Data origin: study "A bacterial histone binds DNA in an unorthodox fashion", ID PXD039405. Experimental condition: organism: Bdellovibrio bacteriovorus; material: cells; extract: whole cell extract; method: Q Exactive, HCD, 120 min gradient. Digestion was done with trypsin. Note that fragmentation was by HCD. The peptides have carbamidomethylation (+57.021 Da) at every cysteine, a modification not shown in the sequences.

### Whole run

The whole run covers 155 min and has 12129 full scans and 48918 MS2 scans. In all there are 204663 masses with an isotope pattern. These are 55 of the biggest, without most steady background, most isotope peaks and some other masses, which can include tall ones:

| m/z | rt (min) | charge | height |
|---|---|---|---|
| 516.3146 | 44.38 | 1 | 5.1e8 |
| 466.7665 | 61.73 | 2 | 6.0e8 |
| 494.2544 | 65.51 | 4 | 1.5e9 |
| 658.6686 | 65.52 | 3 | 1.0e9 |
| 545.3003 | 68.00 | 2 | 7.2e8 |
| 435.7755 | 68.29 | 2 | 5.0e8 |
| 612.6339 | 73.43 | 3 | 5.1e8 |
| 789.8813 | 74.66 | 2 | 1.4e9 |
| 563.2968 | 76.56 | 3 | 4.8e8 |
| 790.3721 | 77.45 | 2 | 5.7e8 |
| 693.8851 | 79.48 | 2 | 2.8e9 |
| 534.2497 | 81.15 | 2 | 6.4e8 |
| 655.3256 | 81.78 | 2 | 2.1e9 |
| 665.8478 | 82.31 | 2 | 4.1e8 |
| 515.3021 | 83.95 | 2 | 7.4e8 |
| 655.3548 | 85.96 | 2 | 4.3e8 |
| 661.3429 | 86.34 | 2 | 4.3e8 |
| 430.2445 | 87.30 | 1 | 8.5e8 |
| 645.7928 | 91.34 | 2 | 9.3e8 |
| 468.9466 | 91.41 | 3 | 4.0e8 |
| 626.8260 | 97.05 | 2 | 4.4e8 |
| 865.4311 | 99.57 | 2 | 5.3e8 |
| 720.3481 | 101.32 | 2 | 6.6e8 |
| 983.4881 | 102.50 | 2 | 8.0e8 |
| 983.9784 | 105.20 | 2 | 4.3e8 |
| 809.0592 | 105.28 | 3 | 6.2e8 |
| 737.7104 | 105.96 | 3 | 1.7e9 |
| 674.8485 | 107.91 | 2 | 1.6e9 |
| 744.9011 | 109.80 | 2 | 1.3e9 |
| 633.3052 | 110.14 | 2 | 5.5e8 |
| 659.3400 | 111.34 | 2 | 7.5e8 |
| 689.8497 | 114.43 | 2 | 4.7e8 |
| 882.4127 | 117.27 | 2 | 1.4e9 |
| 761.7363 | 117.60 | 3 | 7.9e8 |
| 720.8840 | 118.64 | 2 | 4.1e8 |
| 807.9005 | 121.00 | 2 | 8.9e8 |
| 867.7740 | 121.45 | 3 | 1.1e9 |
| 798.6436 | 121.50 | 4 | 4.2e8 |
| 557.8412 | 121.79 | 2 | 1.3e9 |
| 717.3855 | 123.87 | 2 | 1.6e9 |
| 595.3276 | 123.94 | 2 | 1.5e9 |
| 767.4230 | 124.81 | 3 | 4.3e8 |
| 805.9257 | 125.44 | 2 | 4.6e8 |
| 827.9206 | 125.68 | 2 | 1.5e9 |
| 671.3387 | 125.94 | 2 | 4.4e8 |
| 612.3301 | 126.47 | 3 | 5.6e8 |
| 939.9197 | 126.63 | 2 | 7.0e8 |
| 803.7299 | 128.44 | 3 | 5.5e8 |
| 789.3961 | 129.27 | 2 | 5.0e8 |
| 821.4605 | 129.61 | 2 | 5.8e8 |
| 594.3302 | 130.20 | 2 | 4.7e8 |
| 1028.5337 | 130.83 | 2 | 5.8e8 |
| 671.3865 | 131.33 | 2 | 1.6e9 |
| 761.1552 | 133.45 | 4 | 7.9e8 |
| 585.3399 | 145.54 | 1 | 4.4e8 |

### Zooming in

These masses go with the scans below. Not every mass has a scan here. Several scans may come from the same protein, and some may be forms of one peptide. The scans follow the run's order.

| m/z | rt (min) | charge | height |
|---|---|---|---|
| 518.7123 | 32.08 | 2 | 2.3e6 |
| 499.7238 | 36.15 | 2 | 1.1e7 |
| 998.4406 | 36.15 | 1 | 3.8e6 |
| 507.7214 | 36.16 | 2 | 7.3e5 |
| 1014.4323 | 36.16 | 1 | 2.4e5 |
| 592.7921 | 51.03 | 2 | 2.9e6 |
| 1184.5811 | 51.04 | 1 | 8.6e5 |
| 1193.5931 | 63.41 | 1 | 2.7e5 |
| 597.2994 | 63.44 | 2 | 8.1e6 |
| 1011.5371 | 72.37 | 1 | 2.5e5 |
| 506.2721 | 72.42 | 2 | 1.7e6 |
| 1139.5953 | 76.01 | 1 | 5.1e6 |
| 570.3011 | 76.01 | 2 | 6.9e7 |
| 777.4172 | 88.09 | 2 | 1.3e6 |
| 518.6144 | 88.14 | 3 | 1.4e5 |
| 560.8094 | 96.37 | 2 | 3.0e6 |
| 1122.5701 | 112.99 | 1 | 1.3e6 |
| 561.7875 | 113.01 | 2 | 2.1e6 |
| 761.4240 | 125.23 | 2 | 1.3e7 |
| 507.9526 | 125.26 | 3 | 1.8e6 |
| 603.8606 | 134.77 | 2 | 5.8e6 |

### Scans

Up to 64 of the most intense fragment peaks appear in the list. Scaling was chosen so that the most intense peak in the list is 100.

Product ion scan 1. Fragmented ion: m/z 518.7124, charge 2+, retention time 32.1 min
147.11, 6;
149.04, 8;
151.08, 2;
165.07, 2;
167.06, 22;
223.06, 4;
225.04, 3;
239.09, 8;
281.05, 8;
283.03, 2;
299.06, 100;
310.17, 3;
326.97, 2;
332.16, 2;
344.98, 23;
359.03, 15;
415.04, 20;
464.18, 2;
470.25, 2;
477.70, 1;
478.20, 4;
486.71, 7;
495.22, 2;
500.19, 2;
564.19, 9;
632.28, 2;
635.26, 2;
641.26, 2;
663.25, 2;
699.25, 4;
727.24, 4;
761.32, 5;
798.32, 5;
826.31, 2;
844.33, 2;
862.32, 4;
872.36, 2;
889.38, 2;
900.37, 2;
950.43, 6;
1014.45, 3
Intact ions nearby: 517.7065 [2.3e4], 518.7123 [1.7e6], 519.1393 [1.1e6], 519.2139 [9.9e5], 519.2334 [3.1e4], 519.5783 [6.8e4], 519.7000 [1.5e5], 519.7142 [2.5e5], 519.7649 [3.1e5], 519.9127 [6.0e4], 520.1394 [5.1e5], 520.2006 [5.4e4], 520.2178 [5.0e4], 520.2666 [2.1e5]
Interpretation: M[+15.9949]QEHYYK with a sodium ion in place of a proton (+21.982 Da) (unlocalised)
Probability correct: 40%
Protein: DNA-directed RNA polymerase subunit alpha (rpoA, Q6MJ36), if the peptide is right
Annotated peaks: 147.11 y_1; 310.17 y_2; 486.71 prec-CH4SO 2+; 500.19 b_4-CH4SO; 564.19 b_4; 663.25 b_5-CH4SO; 699.25 a_5; 727.24 b_5; 761.32 y_5; 826.31 b_6-CH4SO; 872.36 y_6-NH3; 889.38 y_6

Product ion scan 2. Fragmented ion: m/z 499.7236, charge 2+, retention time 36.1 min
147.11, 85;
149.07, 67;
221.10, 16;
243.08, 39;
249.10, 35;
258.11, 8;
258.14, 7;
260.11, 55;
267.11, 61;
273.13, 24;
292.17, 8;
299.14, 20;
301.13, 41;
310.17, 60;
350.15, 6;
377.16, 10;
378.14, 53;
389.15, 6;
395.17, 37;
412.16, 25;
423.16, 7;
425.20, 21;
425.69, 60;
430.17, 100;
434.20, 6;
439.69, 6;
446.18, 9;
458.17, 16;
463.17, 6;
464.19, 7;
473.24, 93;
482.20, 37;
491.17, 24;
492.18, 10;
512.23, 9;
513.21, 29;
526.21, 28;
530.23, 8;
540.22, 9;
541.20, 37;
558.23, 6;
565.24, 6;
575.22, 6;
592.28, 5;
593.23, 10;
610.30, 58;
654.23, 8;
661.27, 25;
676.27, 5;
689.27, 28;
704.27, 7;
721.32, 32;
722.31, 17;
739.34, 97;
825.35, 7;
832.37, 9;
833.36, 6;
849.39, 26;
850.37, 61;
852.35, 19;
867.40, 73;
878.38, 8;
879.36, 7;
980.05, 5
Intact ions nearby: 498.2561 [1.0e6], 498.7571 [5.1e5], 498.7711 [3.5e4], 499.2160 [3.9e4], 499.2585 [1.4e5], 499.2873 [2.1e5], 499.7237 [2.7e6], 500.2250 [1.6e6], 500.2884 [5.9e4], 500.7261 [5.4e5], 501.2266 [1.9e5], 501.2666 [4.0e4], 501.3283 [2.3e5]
Interpretation: MQEHYYK
Probability correct: 99%
Protein: DNA-directed RNA polymerase subunit alpha (rpoA, Q6MJ36)
Annotated peaks: 147.11 y_1; 243.08 b_2-NH3; 249.10 int. EH-H2O; 258.11 int. QE; 260.11 b_2; 267.11 int. EH; 273.13 int. HY-CO; 292.17 y_2-H2O; 301.13 int. HY; 310.17 y_2; 377.16 int. QEH-H2O; 389.15 b_3; 395.17 int. QEH; 412.16 int. EHY-H2O; 425.20 y_6-H2O 2+; 425.69 y_6-NH3 2+; 430.17 int. EHY; 434.20 y_6 2+; 464.19 int. HYY; 473.24 y_3; 526.21 b_4; 558.23 int. QEHY; 593.23 int. EHYY; 610.30 y_4; 661.27 a_5; 689.27 b_5; 721.32 y_5-H2O; 722.31 y_5-NH3; 739.34 y_5; 849.39 y_6-H2O; 850.37 y_6-NH3; 867.40 y_6

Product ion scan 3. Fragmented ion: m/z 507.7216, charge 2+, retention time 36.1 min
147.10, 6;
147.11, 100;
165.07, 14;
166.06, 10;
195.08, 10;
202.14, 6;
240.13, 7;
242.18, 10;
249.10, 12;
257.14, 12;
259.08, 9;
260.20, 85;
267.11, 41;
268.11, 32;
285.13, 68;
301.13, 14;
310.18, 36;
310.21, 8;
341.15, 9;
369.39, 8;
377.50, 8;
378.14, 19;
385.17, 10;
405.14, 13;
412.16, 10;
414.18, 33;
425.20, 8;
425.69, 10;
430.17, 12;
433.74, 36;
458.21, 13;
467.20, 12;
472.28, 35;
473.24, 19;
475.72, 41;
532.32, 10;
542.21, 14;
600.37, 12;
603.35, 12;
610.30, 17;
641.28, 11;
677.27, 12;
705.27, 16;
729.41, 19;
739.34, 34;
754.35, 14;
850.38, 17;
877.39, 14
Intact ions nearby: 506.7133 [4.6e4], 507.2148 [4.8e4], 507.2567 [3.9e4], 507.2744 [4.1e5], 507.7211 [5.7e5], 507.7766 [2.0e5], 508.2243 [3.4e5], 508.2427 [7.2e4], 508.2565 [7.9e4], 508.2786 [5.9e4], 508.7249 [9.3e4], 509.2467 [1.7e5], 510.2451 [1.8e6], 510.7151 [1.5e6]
Compared with scan 2, this peptide measures about 16.00 Da heavier. Recurring here: scan 2's y_1, y_2, y_3, y_4 and y_5. Moved by the same mass: scan 2's b_3 to 405.14, b_4 to 542.21, b_5 to 705.27.
Interpretation: M[+15.9949]QEHYYK
Probability correct: 99%
Protein: DNA-directed RNA polymerase subunit alpha (rpoA, Q6MJ36)
Annotated peaks: 147.11 y_1; 259.08 b_2-NH3; 310.18 y_2; 341.15 b_3-CH4SO; 405.14 b_3; 412.16 int. EHY-H2O; 425.20 y_6-H2O 2+; 425.69 y_6-NH3 2+; 430.17 int. EHY; 473.24 y_3; 475.72 prec-CH4SO 2+; 542.21 b_4; 610.30 y_4; 677.27 a_5; 705.27 b_5; 739.34 y_5; 850.38 y_6-NH3
Likely interfering peptide: FHEKPDLK, 2+, precursor 507.27. Ions: 260.20 y_2; 285.13 b_2; 414.18 b_3; 472.28 y_4; 600.37 y_5; 729.41 y_6; 754.35 b_6

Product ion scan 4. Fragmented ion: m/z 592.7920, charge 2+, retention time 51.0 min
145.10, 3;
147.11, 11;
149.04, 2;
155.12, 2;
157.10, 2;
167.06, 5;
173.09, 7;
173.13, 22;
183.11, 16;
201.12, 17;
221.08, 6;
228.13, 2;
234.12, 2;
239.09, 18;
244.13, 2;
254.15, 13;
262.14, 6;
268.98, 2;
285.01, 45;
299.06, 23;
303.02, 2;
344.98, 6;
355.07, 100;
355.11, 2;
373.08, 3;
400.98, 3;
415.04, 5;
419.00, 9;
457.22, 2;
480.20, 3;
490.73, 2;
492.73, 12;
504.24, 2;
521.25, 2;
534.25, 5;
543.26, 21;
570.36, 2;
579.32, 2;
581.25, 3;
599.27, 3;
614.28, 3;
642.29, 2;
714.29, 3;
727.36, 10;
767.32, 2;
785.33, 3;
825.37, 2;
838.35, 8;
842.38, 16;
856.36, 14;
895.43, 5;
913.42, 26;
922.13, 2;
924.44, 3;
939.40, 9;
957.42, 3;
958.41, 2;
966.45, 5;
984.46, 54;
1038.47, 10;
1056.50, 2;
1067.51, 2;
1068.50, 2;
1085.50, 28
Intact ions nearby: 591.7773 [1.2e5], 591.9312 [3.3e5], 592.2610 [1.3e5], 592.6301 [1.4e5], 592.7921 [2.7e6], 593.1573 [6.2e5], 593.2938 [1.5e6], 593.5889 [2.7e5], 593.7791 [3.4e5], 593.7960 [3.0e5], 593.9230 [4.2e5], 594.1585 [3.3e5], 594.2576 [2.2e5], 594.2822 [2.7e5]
Interpretation: VTAADIQTTDK, carrying a sodium ion in place of a proton (+21.982 Da) at an undetermined site
Probability correct: 90%
Protein: DNA-directed RNA polymerase subunit alpha (rpoA, Q6MJ36)
Annotated peaks: 145.10 int. TA-CO; 147.11 y_1; 173.09 int. TA; 173.13 a_2; 183.11 b_2-H2O; 201.12 b_2; 244.13 int. TAA; 254.15 b_3-H2O; 457.22 y_8 2+; 492.73 y_9 2+; 534.25 y_10-H2O 2+; 543.26 y_10 2+; 614.28 y_5; 727.36 y_6; 825.37 y_7-NH3; 842.38 y_7; 913.42 y_8; 966.45 y_9-H2O; 984.46 y_9; 1038.47 b_10; 1067.51 y_10-H2O; 1068.50 y_10-H2O M+1; 1085.50 y_10

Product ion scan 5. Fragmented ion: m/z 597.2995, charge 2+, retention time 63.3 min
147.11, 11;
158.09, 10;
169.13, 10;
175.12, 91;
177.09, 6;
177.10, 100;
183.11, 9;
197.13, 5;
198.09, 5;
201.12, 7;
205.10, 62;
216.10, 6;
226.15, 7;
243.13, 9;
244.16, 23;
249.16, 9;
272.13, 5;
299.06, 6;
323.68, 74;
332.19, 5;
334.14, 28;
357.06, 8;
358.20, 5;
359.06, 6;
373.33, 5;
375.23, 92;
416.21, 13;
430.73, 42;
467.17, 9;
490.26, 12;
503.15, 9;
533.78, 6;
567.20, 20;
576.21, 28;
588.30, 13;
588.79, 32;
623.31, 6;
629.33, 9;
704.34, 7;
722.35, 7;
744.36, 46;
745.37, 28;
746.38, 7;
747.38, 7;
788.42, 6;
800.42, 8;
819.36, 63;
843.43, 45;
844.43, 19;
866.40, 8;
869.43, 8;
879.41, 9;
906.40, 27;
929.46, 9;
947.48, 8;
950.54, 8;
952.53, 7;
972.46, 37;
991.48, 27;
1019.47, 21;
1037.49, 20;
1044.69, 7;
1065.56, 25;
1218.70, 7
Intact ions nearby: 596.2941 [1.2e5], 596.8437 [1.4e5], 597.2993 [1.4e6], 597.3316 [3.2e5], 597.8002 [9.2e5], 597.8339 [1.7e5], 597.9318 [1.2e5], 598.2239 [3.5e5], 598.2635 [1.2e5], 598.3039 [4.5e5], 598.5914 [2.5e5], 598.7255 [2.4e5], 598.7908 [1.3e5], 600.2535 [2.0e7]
Interpretation: GFEVDRDSLR
Probability correct: 99%
Protein: DNA-directed RNA polymerase subunit alpha (rpoA, Q6MJ36)
Annotated peaks: 158.09 y_1-NH3; 175.12 y_1; 177.10 a_2; 183.11 int. SL-H2O; 201.12 int. SL; 205.10 b_2; 272.13 int. DR; 323.68 y_5 2+; 334.14 b_3; 358.20 y_3-NH3; 375.23 y_3; 430.73 y_7 2+; 490.26 y_4; 588.30 prec-H2O 2+; 588.79 prec-NH3 2+; 629.33 y_5-NH3; 704.34 b_6; 744.36 y_6-NH3; 819.36 b_7; 843.43 y_7-NH3; 906.40 b_8; 972.46 y_8-NH3; 991.48 a_9; 1019.47 b_9

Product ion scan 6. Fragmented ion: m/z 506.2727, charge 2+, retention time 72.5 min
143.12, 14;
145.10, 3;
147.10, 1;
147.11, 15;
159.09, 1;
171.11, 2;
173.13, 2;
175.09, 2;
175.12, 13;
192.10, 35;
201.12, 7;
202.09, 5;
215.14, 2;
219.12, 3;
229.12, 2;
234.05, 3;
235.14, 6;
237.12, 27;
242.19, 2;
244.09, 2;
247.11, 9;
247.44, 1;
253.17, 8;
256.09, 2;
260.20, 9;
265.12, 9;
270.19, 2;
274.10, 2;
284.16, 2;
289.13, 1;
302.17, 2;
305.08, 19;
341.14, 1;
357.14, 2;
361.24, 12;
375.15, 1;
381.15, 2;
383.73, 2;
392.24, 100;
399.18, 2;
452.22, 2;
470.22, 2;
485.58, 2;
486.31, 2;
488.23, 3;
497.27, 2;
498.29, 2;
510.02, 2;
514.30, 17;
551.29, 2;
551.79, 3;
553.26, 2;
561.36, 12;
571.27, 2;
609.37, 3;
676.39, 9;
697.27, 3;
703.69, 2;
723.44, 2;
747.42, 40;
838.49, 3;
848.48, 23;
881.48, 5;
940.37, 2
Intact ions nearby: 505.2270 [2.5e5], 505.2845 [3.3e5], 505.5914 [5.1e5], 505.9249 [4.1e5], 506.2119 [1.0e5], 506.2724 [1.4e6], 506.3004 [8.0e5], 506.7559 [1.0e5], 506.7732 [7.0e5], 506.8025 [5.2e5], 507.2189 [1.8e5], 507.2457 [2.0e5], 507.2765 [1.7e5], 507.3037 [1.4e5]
Interpretation: YTADSLTLK
Probability correct: 99%
Protein: DNA-directed RNA polymerase subunit alpha (rpoA, Q6MJ36)
Annotated peaks: 147.11 y_1; 237.12 a_2; 242.19 y_2-H2O; 247.11 b_2-H2O; 256.09 int. ADS-H2O; 260.20 y_2; 265.12 b_2; 274.10 int. ADS; 284.16 int. SLT-H2O; 302.17 int. SLT; 361.24 y_3; 375.15 int. TADS; 497.27 prec-H2O 2+; 561.36 y_5; 676.39 y_6; 747.42 y_7; 848.48 y_8

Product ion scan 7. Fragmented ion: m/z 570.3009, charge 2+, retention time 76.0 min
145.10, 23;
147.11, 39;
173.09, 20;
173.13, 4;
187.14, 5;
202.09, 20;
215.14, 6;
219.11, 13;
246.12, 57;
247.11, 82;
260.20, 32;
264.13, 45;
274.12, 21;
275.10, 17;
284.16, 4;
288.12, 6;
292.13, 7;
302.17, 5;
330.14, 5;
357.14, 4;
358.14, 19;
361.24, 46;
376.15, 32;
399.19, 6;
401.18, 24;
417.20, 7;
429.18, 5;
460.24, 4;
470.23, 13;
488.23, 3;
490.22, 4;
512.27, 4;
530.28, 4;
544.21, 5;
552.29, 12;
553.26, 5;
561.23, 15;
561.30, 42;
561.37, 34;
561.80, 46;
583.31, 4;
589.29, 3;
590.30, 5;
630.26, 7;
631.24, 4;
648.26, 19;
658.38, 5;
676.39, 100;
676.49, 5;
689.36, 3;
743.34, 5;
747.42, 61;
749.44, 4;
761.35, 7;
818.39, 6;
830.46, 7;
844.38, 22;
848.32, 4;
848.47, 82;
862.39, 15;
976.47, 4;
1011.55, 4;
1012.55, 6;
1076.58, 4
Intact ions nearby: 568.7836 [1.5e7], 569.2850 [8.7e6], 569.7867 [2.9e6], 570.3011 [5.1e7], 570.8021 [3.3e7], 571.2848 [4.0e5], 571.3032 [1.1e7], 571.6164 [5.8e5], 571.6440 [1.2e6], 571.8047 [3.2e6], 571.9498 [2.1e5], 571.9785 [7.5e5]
Compared with scan 6, this peptide measures about 128.06 Da heavier. Recurring here: scan 6's y_1, y_2, y_3, y_5, y_6, y_7 and y_8.
Interpretation: QYTADSLTLK
Probability correct: 99%
Protein: DNA-directed RNA polymerase subunit alpha (rpoA, Q6MJ36)
Annotated peaks: 145.10 int. TA-CO; 147.11 y_1; 173.09 int. TA; 187.14 int. LT-CO; 215.14 int. LT; 260.20 y_2; 264.13 a_2; 274.12 b_2-H2O; 275.10 b_2-NH3; 284.16 int. SLT-H2O; 288.12 int. TAD; 292.13 b_2; 302.17 int. SLT; 361.24 y_3; 376.15 b_3-NH3; 417.20 int. DSLT; 561.23 b_5-H2O; 561.30 prec-H2O 2+; 561.37 y_5; 561.80 prec-H2O 2+ M+1; 648.26 b_6-H2O; 658.38 y_6-H2O; 676.39 y_6; 747.42 y_7; 761.35 b_7-H2O; 830.46 y_8-H2O; 848.47 y_8; 862.39 b_8-H2O; 976.47 b_9-NH3; 1011.55 y_9; 1012.55 y_9 M+1

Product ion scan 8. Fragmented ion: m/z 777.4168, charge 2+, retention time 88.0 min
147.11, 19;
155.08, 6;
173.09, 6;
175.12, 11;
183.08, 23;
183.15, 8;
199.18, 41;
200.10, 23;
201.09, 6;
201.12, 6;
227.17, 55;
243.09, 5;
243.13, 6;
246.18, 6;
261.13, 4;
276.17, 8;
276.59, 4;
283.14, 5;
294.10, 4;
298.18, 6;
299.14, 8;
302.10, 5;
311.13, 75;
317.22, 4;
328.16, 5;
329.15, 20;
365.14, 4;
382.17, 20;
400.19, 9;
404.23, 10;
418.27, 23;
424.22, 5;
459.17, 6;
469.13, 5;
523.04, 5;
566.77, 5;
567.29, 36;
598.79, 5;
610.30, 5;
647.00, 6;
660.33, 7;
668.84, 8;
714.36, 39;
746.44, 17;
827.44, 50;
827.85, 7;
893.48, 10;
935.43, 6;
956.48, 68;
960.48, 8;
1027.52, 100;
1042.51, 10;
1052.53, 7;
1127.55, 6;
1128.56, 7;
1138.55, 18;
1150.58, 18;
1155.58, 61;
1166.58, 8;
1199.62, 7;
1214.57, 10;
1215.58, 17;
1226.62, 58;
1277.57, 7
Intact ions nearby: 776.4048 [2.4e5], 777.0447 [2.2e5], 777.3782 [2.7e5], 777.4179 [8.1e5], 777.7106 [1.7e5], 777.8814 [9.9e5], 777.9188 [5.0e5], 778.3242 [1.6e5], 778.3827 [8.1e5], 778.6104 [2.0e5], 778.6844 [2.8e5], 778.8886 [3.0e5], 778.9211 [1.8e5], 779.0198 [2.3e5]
Interpretation: ILLSSM[+15.9949]M[+15.9949]GSAITAVK
Probability correct: 99%
Protein: DNA-directed RNA polymerase subunit alpha (rpoA, Q6MJ36)
Annotated peaks: 147.11 y_1; 199.18 a_2; 227.17 b_2; 246.18 y_2; 317.22 y_3; 418.27 y_4; 598.79 y_12-H2O 2+; 746.44 y_8; 893.48 y_9; 1127.55 y_11; 1150.58 y_12-CH4SO; 1214.57 y_12
Likely interfering peptide: EAQAQAELFYQTR, 2+, precursor 777.88. Ions: 175.12 y_1; 201.09 b_2; 276.17 y_2; 329.15 b_3; 400.19 b_4; 404.23 y_3; 567.29 y_4; 714.36 y_5; 827.44 y_6; 956.48 y_7; 1027.52 y_8; 1155.58 y_9; 1226.62 y_10

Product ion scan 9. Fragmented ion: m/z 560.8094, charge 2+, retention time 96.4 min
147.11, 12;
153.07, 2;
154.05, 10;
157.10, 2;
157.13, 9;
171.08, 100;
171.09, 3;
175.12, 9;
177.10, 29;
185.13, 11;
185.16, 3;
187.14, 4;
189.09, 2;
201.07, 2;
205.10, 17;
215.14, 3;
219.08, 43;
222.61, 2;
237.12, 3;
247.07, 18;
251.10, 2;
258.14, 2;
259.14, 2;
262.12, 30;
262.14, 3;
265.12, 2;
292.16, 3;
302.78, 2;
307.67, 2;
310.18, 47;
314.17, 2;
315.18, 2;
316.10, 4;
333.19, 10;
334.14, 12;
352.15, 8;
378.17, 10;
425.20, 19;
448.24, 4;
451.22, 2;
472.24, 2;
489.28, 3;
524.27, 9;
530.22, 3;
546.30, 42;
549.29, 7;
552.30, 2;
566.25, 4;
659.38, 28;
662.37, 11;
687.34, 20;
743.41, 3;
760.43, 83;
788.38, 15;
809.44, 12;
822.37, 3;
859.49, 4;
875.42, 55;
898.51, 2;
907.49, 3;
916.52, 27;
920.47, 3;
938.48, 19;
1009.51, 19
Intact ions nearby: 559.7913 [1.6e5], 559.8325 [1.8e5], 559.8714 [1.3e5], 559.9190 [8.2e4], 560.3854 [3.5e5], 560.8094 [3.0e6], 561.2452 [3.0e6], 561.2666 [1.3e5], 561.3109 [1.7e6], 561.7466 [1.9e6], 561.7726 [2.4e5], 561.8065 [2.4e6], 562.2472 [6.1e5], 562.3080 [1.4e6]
Interpretation: GFGVTLGNSLR
Probability correct: 99%
Protein: DNA-directed RNA polymerase subunit alpha (rpoA, Q6MJ36)
Annotated peaks: 175.12 y_1; 177.10 a_2; 205.10 b_2; 258.14 int. GVT; 262.12 b_3; 489.28 y_4; 546.30 y_5; 552.30 prec-NH3 2+; 659.38 y_6; 743.41 y_7-NH3; 760.43 y_7; 898.51 y_9-H2O; 916.52 y_9
Likely interfering peptide: IAEFLTSVDK, 2+, precursor 561.81. Ions: 147.11 y_1; 185.13 b_2; 262.14 y_2; 314.17 b_3; 448.24 y_4; 549.29 y_5; 662.37 y_6; 809.44 y_7; 938.48 y_8; 1009.51 y_9

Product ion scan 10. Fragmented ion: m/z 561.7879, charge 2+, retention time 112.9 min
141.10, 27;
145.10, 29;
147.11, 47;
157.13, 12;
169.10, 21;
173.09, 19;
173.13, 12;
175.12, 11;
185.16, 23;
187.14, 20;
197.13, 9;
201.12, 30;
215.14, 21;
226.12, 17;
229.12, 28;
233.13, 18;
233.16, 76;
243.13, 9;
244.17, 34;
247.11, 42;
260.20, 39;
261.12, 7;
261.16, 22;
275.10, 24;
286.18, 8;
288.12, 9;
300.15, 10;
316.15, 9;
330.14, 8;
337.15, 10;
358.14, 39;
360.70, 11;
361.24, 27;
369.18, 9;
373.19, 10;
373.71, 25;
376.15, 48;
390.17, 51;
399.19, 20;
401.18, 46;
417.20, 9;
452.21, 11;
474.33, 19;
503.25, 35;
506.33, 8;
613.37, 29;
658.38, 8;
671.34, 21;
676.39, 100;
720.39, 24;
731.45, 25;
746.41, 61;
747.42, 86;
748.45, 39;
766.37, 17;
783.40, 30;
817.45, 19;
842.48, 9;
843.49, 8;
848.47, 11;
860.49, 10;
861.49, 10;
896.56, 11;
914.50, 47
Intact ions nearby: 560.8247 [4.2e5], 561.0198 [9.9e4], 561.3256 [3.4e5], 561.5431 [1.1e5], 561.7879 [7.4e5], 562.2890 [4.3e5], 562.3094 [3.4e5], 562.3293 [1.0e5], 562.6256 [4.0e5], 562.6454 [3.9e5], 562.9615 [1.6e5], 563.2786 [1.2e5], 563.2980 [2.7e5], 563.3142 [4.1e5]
Against scan 7, the neutral mass is about 17.03 Da lighter. The peaks in common include that scan's y_1, y_2, y_3, y_6, y_7 and y_8. Shifted by that mass: that scan's b_2 to 275.10.
Interpretation: [-17.0265]-QYTADSLTLK
Probability correct: 99%
Protein: DNA-directed RNA polymerase subunit alpha (rpoA, Q6MJ36)
Annotated peaks: 147.11 y_1; 247.11 a_2; 260.20 y_2; 275.10 b_2; 288.12 int. TAD; 316.15 int. DSL; 358.14 b_3-H2O; 361.24 y_3; 376.15 b_3; 417.20 int. DSLT; 474.33 y_4; 658.38 y_6-H2O; 676.39 y_6; 747.42 y_7; 848.47 y_8

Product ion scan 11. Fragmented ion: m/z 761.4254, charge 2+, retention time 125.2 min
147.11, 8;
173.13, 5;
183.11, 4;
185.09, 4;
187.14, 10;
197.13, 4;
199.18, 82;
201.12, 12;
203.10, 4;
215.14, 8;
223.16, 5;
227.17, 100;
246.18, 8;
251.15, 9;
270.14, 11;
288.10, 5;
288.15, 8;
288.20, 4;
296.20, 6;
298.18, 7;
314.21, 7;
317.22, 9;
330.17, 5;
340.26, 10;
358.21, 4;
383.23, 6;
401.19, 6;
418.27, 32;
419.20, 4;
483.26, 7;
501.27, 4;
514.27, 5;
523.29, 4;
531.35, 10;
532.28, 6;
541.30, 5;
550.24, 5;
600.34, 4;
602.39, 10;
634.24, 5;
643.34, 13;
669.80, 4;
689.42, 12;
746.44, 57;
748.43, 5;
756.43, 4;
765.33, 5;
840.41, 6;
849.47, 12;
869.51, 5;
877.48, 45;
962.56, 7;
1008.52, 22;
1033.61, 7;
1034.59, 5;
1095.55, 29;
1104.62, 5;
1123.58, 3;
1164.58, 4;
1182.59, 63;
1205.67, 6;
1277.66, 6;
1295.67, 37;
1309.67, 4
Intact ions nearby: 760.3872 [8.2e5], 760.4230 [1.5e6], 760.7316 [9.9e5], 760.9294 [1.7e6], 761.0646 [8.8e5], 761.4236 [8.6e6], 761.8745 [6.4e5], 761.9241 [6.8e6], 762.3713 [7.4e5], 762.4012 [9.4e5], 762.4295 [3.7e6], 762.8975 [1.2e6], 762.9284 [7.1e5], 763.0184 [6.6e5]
Relative to scan 8, this peptide measures about 31.98 Da lighter. The peaks in common include that scan's b_2, y_1, y_2, y_3, y_4 and y_8. Moved by the same mass: scan 8's y_11 to 1095.55, y_12 to 1182.59.
Interpretation: ILLSSMMGSAITAVK
Probability correct: 99%
Protein: DNA-directed RNA polymerase subunit alpha (rpoA, Q6MJ36)
Annotated peaks: 147.11 y_1; 173.13 int. LS-CO; 183.11 int. LS-H2O; 187.14 int. IT-CO; 197.13 int. IT-H2O; 199.18 a_2; 201.12 int. LS; 215.14 int. IT; 227.17 b_2; 246.18 y_2; 270.14 int. LSS-H2O; 288.15 int. LSS; 296.20 int. LLS-H2O; 314.21 int. LLS; 317.22 y_3; 340.26 b_3; 418.27 y_4; 419.20 int. LSSM; 531.35 y_5; 602.39 y_6; 689.42 y_7; 746.44 y_8; 877.48 y_9; 1008.52 y_10; 1095.55 y_11; 1164.58 y_12-H2O; 1182.59 y_12; 1277.66 y_13-H2O; 1295.67 y_13

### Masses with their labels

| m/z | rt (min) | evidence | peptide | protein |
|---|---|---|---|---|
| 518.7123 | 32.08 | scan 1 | M[+15.9949]QEHYYK with a sodium ion in place of a proton (+21.982 Da); the site is not settled (only a guess) | rpoA, if the peptide is right |
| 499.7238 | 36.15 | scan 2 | MQEHYYK | rpoA |
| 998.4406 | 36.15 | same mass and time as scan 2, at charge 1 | MQEHYYK | rpoA |
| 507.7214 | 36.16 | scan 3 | M[+15.9949]QEHYYK | rpoA |
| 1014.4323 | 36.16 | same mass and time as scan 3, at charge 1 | M[+15.9949]QEHYYK | rpoA |
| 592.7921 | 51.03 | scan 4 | VTAADIQTTDK plus a sodium ion in place of a proton (+21.982 Da), site not determined | rpoA |
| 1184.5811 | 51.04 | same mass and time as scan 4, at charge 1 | VTAADIQTTDK with a sodium ion in place of a proton (+21.982 Da) (unlocalised) | rpoA |
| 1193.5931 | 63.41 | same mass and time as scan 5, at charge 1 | GFEVDRDSLR | rpoA |
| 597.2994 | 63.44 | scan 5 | GFEVDRDSLR | rpoA |
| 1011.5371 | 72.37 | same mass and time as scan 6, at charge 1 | YTADSLTLK | rpoA |
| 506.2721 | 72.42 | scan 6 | YTADSLTLK | rpoA |
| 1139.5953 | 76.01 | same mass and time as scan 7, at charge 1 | QYTADSLTLK | rpoA |
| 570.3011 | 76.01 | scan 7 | QYTADSLTLK | rpoA |
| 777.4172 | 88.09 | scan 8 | ILLSSM[+15.9949]M[+15.9949]GSAITAVK | rpoA |
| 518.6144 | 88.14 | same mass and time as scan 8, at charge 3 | ILLSSM[+15.9949]M[+15.9949]GSAITAVK | rpoA |
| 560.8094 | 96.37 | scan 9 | GFGVTLGNSLR | rpoA |
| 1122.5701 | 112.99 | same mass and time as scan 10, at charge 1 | [-17.0265]-QYTADSLTLK | rpoA |
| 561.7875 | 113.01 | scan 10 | [-17.0265]-QYTADSLTLK | rpoA |
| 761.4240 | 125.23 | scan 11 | ILLSSMMGSAITAVK | rpoA |
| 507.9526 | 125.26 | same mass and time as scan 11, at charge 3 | ILLSSMMGSAITAVK | rpoA |
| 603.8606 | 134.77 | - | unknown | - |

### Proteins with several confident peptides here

- Scans 2, 3, 4, 5, 6, 7, 8, 9, 10 and 11: 7 peptides of DNA-directed RNA polymerase subunit alpha (rpoA, Q6MJ36). These scans cover residues 1-7, 17-26, 40-50, 52-66, 98-107 and 116-126 of its 343 residues. Scan 1 may belong here too.